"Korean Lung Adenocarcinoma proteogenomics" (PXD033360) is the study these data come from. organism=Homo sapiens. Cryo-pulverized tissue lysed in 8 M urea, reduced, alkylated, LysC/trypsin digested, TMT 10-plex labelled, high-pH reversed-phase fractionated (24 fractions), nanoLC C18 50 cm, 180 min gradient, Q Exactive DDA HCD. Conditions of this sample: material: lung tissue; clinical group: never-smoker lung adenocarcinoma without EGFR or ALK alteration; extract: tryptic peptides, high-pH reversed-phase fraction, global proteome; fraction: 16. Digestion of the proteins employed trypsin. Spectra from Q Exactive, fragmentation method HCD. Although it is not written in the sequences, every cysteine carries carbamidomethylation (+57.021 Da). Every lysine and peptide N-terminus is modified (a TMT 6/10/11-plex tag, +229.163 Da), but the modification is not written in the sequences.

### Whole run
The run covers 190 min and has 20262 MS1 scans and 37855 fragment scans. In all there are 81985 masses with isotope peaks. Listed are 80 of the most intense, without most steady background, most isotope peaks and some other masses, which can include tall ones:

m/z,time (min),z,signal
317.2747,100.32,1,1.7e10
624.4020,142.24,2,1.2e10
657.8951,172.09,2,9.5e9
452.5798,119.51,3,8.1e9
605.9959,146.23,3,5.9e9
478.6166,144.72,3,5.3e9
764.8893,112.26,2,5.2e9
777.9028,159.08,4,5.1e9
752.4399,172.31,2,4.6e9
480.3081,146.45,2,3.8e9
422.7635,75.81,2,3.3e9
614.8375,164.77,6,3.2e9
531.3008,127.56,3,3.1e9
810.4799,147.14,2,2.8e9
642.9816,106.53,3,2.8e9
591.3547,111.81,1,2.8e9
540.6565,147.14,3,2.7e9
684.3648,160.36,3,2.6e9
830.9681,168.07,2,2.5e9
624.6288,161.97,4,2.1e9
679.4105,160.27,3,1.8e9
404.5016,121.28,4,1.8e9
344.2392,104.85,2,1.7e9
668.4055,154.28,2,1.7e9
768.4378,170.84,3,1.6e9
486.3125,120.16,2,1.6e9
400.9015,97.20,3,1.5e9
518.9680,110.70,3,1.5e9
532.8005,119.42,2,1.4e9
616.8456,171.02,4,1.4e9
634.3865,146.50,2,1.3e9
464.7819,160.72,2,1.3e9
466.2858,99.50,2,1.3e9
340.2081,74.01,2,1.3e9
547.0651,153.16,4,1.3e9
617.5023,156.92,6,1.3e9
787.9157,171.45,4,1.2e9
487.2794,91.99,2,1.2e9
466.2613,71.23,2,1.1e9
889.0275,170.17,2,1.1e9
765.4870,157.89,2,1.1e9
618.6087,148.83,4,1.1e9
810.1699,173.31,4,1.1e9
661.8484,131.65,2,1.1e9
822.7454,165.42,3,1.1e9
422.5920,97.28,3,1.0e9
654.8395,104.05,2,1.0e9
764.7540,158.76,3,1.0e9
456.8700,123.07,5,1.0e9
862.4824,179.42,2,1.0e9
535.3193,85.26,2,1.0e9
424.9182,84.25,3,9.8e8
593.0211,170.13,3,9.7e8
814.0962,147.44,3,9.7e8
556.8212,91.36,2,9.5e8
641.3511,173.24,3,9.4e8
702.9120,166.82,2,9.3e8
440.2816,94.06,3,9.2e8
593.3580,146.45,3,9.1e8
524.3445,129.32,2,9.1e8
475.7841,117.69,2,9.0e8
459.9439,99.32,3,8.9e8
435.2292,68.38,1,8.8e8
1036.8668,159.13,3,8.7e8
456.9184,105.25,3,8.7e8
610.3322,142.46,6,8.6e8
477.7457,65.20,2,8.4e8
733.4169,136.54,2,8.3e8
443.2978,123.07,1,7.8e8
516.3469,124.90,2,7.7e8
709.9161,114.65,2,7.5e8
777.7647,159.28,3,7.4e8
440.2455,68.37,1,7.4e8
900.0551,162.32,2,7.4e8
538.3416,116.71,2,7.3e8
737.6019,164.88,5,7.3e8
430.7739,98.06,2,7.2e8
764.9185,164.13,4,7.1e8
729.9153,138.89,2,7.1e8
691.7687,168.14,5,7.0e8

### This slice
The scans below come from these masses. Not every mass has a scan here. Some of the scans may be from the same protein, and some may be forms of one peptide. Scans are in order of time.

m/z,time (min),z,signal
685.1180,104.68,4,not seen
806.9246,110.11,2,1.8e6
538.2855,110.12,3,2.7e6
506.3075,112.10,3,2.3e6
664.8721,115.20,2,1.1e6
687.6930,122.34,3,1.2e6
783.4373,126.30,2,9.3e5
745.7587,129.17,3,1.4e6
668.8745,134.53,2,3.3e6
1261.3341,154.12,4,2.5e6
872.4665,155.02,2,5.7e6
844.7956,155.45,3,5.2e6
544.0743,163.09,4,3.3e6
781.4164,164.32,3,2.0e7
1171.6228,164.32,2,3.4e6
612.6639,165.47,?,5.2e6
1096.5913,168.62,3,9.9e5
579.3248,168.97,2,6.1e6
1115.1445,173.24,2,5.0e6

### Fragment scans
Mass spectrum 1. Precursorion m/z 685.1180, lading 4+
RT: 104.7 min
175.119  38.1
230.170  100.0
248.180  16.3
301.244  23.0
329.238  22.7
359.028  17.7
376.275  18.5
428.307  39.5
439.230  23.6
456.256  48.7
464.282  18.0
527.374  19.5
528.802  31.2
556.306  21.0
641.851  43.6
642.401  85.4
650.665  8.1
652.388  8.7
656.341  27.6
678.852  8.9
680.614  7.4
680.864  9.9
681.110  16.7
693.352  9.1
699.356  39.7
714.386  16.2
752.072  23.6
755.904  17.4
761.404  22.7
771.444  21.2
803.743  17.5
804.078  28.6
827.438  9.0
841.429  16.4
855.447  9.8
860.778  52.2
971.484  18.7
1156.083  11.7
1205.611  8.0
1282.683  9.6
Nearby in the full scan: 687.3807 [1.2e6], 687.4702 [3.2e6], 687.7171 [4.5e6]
Shortlist: {"VVVDEGQDREVPEENKPPSR": "firm, 99%"}
Marked peaks: y1 = 175.119 | intact tag = 230.170 | a1 = 301.244 | b1 = 329.238 | b2 = 428.307 | y4-NH3 = 439.230 | y4 = 456.256 | y6^2 = 464.282 | b3 = 527.374 | y7^2 = 528.802 | y12^3 = 556.306 | y9^2 = 641.851 | b4 = 642.401 | y15^3 = 656.341 | b10^2 = 678.852 | parent-H2O^4 = 680.614 | parent-NH3^4 = 680.864 | parent-NH3^4 iso1 = 681.110 | y16^3 = 699.356 | y11^2 = 755.904 | b16^3 = 761.404 | b5 = 771.444 | y19^3 = 803.743 | y19^3 iso1 = 804.078 | b13^2 = 841.429 | y9 = 1282.683

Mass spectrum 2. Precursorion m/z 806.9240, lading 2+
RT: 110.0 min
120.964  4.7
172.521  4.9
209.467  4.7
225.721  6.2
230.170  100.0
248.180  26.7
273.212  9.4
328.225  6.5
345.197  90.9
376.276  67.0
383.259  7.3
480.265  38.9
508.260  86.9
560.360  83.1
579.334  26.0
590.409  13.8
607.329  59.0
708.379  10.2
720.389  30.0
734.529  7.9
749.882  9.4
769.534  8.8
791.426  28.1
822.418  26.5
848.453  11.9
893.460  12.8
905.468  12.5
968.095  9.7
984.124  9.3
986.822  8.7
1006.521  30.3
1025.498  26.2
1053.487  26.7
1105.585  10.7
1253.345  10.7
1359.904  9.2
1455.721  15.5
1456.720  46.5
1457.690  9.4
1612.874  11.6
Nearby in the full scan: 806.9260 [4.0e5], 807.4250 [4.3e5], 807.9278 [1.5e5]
Shortlist: {"DYVTGGACPSK": "firm, 99%"}
Marked peaks: intact tag = 230.170 | b1 = 345.197 | y1 = 376.276 | a2 = 480.265 | b2 = 508.260 | y3 = 560.360 | a3 = 579.334 | b3 = 607.329 | b4 = 708.379 | y4 = 720.389 | y5 = 791.426 | b6 = 822.418 | y6 = 848.453 | b7 = 893.460 | y7 = 905.468 | y8 = 1006.521 | a8 = 1025.498 | b8 = 1053.487 | y9 = 1105.585

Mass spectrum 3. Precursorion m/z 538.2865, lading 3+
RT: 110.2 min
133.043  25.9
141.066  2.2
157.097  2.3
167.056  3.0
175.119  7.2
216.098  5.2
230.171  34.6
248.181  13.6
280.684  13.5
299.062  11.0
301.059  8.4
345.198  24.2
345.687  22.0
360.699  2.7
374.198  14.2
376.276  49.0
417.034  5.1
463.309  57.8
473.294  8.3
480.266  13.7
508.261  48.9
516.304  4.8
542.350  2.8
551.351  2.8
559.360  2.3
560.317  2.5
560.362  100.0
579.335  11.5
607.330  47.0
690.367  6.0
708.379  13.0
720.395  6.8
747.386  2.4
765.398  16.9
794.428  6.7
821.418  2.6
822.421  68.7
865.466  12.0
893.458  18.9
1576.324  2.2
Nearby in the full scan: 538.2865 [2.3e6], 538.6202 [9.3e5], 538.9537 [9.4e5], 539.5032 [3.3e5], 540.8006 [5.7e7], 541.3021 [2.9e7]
Same neutral mass as scan 2, in a different charge state and at about the same time. The peaks in common include that scan's b2, b3, b4, b6, b7, y1, y3 and y4.
Shortlist: {"DYVTGGACPSK": "firm, 99%"}
Marked peaks: immonium C(cam) = 133.043 | int. TGG = 216.098 | intact tag = 230.171 | y3^2 = 280.684 | b1 = 345.198 | y4^2 = 360.699 | y1 = 376.276 | y2 = 463.309 | a2 = 480.266 | b2 = 508.261 | y3-H2O = 542.350 | y3 = 560.362 | a3 = 579.335 | b3 = 607.330 | b4-H2O = 690.367 | b4 = 708.379 | y4 = 720.395 | b5-H2O = 747.386 | b5 = 765.398 | a6 = 794.428 | b6 = 822.421 | a7 = 865.466 | b7 = 893.458

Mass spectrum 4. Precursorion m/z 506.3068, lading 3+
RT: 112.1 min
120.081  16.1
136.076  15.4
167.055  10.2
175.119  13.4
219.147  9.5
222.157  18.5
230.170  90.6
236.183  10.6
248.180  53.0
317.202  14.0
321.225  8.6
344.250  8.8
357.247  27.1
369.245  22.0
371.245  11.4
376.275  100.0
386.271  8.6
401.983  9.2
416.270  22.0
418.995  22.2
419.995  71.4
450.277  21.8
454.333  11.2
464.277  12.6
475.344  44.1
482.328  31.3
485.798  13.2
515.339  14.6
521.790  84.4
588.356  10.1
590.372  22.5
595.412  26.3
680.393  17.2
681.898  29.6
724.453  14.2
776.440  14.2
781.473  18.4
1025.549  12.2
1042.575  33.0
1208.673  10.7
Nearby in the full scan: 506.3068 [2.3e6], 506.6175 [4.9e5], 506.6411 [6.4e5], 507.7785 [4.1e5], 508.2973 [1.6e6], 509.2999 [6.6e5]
Shortlist: {"RLLEGEDVK": "firm, 99%"}
Marked peaks: intact tag = 230.170 | b4^2 = 371.245 | y1 = 376.275 | b1 = 386.271 | b6^2 = 464.277 | y2 = 475.344 | b2-NH3 = 482.328 | b7^2 = 521.790 | y3 = 590.372 | b3-NH3 = 595.412 | b4-NH3 = 724.453 | y5 = 776.440 | b5-NH3 = 781.473 | b7-NH3 = 1025.549 | b7 = 1042.575

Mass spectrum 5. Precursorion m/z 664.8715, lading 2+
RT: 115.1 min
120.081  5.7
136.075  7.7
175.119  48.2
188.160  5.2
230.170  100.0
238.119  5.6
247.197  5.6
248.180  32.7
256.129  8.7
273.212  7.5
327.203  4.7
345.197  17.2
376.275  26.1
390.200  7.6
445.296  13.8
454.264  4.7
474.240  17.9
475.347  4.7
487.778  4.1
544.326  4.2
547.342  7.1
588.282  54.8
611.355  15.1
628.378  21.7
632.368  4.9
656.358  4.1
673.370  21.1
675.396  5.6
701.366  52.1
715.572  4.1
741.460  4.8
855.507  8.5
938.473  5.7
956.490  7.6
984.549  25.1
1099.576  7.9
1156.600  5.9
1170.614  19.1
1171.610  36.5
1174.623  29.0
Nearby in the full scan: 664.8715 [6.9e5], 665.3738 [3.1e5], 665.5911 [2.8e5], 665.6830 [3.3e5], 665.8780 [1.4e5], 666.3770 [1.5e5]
Shortlist: {"DENIPGTVVR": "firm, 99%"}
Marked peaks: y1 = 175.119 | intact tag = 230.170 | int. PGT-H2O = 238.119 | int. PGT = 256.129 | b1 = 345.197 | int. PGTVV = 454.264 | b2 = 474.240 | b3 = 588.282 | y6-NH3 = 611.355 | y6 = 628.378 | parent-NH3^2 = 656.358 | a4 = 673.370 | b4 = 701.366 | y7 = 741.460 | y8 = 855.507 | b7-H2O = 938.473 | b7 = 956.490 | y9 = 984.549

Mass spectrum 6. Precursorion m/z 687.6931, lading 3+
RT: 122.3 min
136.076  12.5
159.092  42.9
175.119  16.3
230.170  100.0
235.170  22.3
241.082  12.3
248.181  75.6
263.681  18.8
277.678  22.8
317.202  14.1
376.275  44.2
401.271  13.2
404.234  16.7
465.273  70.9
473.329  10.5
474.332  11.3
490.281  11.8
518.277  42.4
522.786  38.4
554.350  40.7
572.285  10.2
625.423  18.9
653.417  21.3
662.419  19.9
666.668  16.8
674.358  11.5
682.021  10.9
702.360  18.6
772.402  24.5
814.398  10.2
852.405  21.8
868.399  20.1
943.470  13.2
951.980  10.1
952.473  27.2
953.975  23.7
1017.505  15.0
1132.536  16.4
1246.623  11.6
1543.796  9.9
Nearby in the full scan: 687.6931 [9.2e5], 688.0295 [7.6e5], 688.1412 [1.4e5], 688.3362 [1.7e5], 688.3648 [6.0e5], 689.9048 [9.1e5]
Shortlist: {"SSNPSISDDSYFRK": "firm, 99%"}
Marked peaks: immonium Y = 136.076 | intact tag = 230.170 | b1 = 317.202 | y1 = 376.275 | b2 = 404.234 | y5^2 = 465.273 | a3 = 490.281 | b3 = 518.277 | y6^2 = 522.786 | y3-NH3 = 662.419 | parent-NH3^3 = 682.021 | b5 = 702.360 | y11^2 = 772.402 | b8 = 1017.505 | b9 = 1132.536 | y8 = 1246.623 | y11 = 1543.796

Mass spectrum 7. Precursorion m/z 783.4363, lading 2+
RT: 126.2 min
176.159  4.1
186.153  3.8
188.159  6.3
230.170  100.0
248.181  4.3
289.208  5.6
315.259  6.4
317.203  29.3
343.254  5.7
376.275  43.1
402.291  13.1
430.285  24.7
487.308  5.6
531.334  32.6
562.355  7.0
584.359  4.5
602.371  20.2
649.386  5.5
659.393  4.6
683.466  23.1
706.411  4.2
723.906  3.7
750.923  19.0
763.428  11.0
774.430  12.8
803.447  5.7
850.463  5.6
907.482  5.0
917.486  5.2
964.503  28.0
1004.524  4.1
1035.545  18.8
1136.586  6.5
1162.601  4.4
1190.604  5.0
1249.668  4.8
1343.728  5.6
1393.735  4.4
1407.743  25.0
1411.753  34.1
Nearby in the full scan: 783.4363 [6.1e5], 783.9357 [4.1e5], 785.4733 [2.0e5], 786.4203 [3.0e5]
Shortlist: {"SLTAGGSGGSWK": "firm, 99%"}
Marked peaks: intact tag = 230.170 | a1 = 289.208 | b1 = 317.203 | y1 = 376.275 | a2 = 402.291 | b2 = 430.285 | b3 = 531.334 | y2 = 562.355 | b4-H2O = 584.359 | b4 = 602.371 | y3 = 649.386 | b5 = 659.393 | y4 = 706.411 | y5 = 763.428 | parent-H2O^2 = 774.430 | b7 = 803.447 | y6 = 850.463 | y7 = 907.482 | b9 = 917.486 | y8 = 964.503 | b10 = 1004.524 | y9 = 1035.545 | y10 = 1136.586 | a11 = 1162.601 | b11 = 1190.604 | y11 = 1249.668

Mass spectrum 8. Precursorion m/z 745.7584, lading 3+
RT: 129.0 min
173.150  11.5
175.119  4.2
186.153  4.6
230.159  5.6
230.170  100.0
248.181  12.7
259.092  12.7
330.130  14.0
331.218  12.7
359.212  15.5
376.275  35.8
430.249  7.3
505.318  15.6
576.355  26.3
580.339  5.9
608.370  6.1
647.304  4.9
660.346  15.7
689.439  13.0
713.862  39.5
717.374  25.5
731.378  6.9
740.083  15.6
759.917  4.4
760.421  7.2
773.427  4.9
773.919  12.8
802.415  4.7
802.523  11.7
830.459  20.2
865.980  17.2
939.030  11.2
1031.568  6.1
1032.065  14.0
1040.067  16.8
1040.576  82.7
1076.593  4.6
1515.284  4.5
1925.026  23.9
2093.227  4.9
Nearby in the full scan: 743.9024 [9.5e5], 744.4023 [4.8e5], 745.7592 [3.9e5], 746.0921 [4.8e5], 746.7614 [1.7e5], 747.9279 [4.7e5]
Shortlist: {"EATEAAKCNLLAEK": "firm, 99%"}
Marked peaks: intact tag = 230.170 | a1 = 331.218 | b1 = 359.212 | y1 = 376.275 | b2 = 430.249 | y2 = 505.318 | y3 = 576.355 | b7^2 = 580.339 | b4 = 660.346 | y4 = 689.439 | b9^2 = 717.374 | b5 = 731.378 | parent-NH3^3 = 740.083 | b10^2 = 773.919 | b6 = 802.415 | y5 = 802.523 | b11^2 = 830.459 | b12^2 = 865.980 | y13^2 = 939.030 | y7 = 1076.593

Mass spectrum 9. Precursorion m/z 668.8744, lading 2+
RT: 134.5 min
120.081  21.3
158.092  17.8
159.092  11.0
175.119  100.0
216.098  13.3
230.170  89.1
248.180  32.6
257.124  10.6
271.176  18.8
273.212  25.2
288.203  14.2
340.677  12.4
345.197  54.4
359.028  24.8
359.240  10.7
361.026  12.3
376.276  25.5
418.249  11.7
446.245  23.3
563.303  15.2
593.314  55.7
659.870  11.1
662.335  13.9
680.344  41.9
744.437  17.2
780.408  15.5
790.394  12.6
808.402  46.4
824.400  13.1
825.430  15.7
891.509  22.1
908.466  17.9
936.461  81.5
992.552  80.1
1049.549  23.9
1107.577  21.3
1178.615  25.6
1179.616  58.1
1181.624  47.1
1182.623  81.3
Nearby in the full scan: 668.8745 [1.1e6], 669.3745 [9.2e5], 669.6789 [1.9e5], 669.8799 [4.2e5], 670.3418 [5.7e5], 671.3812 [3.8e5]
Shortlist: {"DTFSQQILR": "firm, 99%"}
Marked peaks: immonium F = 120.081 | y1-NH3 = 158.092 | y1 = 175.119 | int. SQ = 216.098 | intact tag = 230.170 | int. QQ = 257.124 | y2-NH3 = 271.176 | y2 = 288.203 | b1 = 345.197 | a2 = 418.249 | b2 = 446.245 | b3 = 593.314 | parent-H2O^2 = 659.870 | b4-H2O = 662.335 | b4 = 680.344 | y6 = 744.437 | a5 = 780.408 | b5-H2O = 790.394 | b5 = 808.402 | y7 = 891.509 | a6 = 908.466 | b6 = 936.461 | y8 = 992.552 | b7 = 1049.549

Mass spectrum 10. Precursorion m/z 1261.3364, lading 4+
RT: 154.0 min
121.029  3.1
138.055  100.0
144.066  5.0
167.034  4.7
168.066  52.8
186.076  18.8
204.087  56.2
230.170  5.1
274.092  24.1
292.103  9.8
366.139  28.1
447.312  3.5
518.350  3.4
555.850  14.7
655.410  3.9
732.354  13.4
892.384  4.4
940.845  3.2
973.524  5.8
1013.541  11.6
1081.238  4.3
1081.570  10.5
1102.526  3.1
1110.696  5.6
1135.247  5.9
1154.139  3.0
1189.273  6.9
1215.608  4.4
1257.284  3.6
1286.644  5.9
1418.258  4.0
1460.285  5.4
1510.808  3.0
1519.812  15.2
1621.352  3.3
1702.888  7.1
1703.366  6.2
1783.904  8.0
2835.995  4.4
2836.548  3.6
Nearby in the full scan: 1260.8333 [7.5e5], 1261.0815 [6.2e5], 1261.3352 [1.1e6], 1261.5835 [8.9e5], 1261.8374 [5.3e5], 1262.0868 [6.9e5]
Shortlist: {"VCQDCPLLAPLN[Glycan:HexNAc4Hex5NeuAc2]DTRVVHAAK picked at isotope +2": "good, 90%"}
Marked peaks: HexNAc fragment = 138.055 | HexNAc fragment = 144.066 | HexNAc-2H2O = 168.066 | HexNAc-H2O = 186.076 | HexNAc = 204.087 | intact tag = 230.170 | NeuAc-H2O = 274.092 | NeuAc = 292.103 | HexHexNAc = 366.139 | y2 = 447.312 | y3 = 518.350 | y8^2 = 555.850 | y4 = 655.410 | b4 = 732.354 | b5 = 892.384 | Y1^3 = 1013.541 | Y2^3 = 1081.238 | Y2^3 iso1 = 1081.570 | b7 = 1102.526 | y8 = 1110.696 | Y3^3 = 1135.247 | Y4^3 = 1189.273 | b8 = 1215.608 | b9 = 1286.644 | Y1^2 = 1519.812 | Y2^2 = 1621.352

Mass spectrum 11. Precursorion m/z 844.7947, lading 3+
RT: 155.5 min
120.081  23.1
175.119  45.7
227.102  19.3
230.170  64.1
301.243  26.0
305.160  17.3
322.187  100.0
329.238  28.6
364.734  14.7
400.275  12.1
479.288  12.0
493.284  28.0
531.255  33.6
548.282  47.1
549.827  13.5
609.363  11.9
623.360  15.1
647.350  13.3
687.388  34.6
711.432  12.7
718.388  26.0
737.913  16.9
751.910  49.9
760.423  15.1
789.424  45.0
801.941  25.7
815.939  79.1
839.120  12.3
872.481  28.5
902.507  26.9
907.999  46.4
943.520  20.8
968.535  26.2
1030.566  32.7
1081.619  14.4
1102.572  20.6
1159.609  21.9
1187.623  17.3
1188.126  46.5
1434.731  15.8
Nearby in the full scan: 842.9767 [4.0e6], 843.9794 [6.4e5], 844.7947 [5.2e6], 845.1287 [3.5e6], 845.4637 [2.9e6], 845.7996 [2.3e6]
Shortlist: {"VAATRQEIFQEQLAAVPEFR": "firm, 99%"}
Marked peaks: immonium F = 120.081 | y1 = 175.119 | int. PE = 227.102 | intact tag = 230.170 | a1 = 301.243 | y2-NH3 = 305.160 | y2 = 322.187 | b1 = 329.238 | b5^2 = 364.734 | b2 = 400.275 | b7^2 = 493.284 | y4-NH3 = 531.255 | y4 = 548.282 | b8^2 = 549.827 | b9^2 = 623.360 | y5 = 647.350 | b10^2 = 687.388 | b5-NH3 = 711.432 | y6 = 718.388 | b11^2 = 751.910 | y7 = 789.424 | b12^2 = 815.939 | parent-NH3^3 = 839.120 | b13^2 = 872.481 | y8 = 902.507 | b14^2 = 907.999 | b15^2 = 943.520 | b7-NH3 = 968.535 | y9 = 1030.566 | b8-NH3 = 1081.619 | y19^2 = 1102.572 | y10 = 1159.609 | y12 = 1434.731

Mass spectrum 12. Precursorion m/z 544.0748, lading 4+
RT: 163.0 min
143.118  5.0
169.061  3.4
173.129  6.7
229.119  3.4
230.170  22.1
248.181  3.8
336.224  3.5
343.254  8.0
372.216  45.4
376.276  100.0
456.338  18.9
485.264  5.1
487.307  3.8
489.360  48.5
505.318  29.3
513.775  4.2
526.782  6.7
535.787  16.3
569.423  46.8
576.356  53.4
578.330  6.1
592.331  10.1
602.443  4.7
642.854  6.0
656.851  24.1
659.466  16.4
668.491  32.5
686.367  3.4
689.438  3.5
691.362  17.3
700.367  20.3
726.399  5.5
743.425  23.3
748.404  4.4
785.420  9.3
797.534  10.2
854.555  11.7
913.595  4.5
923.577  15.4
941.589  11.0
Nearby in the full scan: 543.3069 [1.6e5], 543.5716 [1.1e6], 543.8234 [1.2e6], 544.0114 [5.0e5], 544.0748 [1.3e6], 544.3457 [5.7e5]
Shortlist: {"ERLDPETLESLGLIK picked at isotope +2": "firm, 99%"}
Marked peaks: int. LD = 229.119 | intact tag = 230.170 | b4^2 = 372.216 | y1 = 376.276 | b6^2 = 485.264 | y2 = 489.360 | b7-H2O^2 = 526.782 | b7^2 = 535.787 | b8^2 = 592.331 | y3 = 602.443 | b9^2 = 656.851 | y4 = 659.466 | b10-H2O^2 = 691.362 | b10^2 = 700.367 | b4-NH3 = 726.399 | b4 = 743.425 | b12^2 = 785.420

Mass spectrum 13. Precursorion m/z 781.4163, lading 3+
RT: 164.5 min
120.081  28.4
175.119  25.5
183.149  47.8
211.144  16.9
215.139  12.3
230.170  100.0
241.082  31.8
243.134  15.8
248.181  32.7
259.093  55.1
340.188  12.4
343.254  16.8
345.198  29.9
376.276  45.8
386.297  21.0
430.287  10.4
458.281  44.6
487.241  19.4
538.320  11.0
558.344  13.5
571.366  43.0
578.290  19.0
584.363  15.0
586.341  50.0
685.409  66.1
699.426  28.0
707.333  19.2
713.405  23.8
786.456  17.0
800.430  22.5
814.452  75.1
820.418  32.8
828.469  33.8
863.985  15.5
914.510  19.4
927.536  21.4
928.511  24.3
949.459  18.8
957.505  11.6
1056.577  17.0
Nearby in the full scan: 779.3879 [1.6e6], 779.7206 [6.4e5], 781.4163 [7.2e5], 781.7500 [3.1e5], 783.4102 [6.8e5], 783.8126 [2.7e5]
Shortlist: {"DLLNELESPKEEPIEE": "firm, 99%"}
Marked peaks: intact tag = 230.170 | y2-H2O = 259.093 | int. EPI = 340.188 | b1 = 345.198 | a2 = 430.287 | b2 = 458.281 | y4 = 487.241 | b3 = 571.366 | int. PKE = 584.363 | b4 = 685.409 | int. PKEE = 713.405 | a5 = 786.456 | b5 = 814.452 | y12-H2O^2 = 820.418 | b11^2 = 863.985 | b6 = 927.536 | b12^2 = 928.511 | b7 = 1056.577

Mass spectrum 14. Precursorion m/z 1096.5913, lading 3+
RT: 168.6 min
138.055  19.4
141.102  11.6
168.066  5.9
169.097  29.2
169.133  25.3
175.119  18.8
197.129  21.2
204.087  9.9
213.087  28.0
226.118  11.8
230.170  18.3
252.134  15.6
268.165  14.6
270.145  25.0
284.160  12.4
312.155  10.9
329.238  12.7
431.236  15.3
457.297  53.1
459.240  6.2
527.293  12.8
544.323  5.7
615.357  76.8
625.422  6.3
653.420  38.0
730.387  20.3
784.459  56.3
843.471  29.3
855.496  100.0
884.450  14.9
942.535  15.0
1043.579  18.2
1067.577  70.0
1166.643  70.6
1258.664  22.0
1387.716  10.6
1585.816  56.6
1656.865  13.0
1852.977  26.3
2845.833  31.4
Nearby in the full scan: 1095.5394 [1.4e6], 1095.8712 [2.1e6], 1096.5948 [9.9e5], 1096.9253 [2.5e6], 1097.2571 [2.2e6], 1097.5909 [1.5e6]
Shortlist: {"VQPVMAPDVPATPVAPTESQTVLDALQQR": "firm, 99%"}
Marked peaks: int. AP-CO = 141.102 | int. AP = 169.097 | int. PV-CO = 169.133 | y1 = 175.119 | int. PV = 197.129 | int. PD = 213.087 | int. QP = 226.118 | intact tag = 230.170 | int. PAT-H2O = 252.134 | int. VPA = 268.165 | int. PAT = 270.145 | int. PDV = 312.155 | b1 = 329.238 | y3 = 431.236 | b2 = 457.297 | y4-NH3 = 527.293 | y4 = 544.323 | y5 = 615.357 | a4 = 625.422 | b4 = 653.420 | y6 = 730.387 | b5 = 784.459 | y7 = 843.471 | b6 = 855.496 | y8 = 942.535 | y9 = 1043.579 | b8 = 1067.577 | b9 = 1166.643 | y11 = 1258.664 | y12 = 1387.716 | y14 = 1585.816 | y15 = 1656.865 | y17 = 1852.977

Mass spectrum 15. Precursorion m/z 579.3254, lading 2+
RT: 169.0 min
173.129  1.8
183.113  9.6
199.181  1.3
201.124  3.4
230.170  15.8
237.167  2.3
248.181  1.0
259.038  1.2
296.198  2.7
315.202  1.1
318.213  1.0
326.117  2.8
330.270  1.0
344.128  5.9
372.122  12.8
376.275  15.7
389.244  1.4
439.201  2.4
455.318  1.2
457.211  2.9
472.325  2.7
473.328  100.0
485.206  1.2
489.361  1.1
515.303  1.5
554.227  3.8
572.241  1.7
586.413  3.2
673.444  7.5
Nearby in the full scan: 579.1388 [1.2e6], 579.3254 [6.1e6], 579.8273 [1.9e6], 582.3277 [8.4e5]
Shortlist: no confident match

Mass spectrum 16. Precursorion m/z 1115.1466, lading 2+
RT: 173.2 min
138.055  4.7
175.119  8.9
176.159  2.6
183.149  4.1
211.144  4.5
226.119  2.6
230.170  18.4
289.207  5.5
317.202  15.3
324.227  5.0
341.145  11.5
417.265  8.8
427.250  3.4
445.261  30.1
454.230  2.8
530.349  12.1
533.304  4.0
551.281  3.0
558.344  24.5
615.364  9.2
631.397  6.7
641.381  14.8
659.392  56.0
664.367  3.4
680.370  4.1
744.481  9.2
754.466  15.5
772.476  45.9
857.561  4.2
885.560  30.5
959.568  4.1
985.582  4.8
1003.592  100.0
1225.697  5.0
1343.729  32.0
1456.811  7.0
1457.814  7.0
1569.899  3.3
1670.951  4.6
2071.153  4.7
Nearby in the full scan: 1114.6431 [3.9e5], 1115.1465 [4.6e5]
Shortlist: {"SQLTIIPQDPILFSGTLR picked at isotope +1": "firm, 99%"}
Marked peaks: y1 = 175.119 | int. IP-CO = 183.149 | int. IP = 211.144 | int. PQ = 226.119 | intact tag = 230.170 | a1 = 289.207 | b1 = 317.202 | int. IIP = 324.227 | int. PQD = 341.145 | a2 = 417.265 | b2-H2O = 427.250 | b2 = 445.261 | int. IPQD = 454.230 | a3 = 530.349 | y5 = 533.304 | int. PQDPI = 551.281 | b3 = 558.344 | a4 = 631.397 | b4-H2O = 641.381 | b4 = 659.392 | int. PQDPIL = 664.367 | y6 = 680.370 | a5 = 744.481 | b5-H2O = 754.466 | b5 = 772.476 | a6 = 857.561 | b6 = 885.560 | y9-H2O = 985.582 | y9 = 1003.592 | b9 = 1225.697 | y12 = 1343.729 | y13 = 1456.811 | y13 iso1 = 1457.814 | y14 = 1569.899 | y15 = 1670.951

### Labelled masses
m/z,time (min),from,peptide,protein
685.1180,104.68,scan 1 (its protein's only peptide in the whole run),VVVDEGQDREVPEENKPPSR,SLC38A10 (rests on one peptide)
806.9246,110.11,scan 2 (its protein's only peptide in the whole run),DYVTGGACPSK,RDH13 (rests on one peptide)
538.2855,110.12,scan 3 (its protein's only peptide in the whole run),DYVTGGACPSK,RDH13 (rests on one peptide)
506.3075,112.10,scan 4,RLLEGEDVK,KRT20 (or a close relative)
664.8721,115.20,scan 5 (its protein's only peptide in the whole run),DENIPGTVVR,ATP9B (rests on one peptide)
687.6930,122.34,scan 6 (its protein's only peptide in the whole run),SSNPSISDDSYFRK,SUGP2 (rests on one peptide)
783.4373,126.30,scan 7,SLTAGGSGGSWK,APEH
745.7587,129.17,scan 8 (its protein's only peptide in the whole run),EATEAAKCNLLAEK,AHSG (rests on one peptide)
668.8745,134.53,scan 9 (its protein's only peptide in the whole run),DTFSQQILR,IPO13 (rests on one peptide)
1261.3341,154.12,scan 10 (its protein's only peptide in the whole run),VCQDCPLLAPLN[Glycan:HexNAc4Hex5NeuAc2]DTRVVHAAK picked at isotope +2,AHSG (rests on one peptide)
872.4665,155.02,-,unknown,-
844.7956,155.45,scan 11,VAATRQEIFQEQLAAVPEFR,COPG1
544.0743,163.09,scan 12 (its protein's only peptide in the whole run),ERLDPETLESLGLIK picked at isotope +2,THOC2 (rests on one peptide)
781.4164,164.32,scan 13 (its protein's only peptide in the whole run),DLLNELESPKEEPIEE,WDR11 (rests on one peptide)
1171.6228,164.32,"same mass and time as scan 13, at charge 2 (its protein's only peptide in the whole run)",DLLNELESPKEEPIEE,WDR11 (rests on one peptide)
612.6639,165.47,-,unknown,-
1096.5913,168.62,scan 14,VQPVMAPDVPATPVAPTESQTVLDALQQR,CC2D1B
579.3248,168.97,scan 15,unknown,-
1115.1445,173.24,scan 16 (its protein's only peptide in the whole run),SQLTIIPQDPILFSGTLR picked at isotope +1,ABCC3 (rests on one peptide)

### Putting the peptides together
- Scans 8 and 10: 2 peptides of Alpha-2-HS-glycoprotein (AHSG, P02765). These scans cover residues 145-165 and 212-225 of its 367 residues.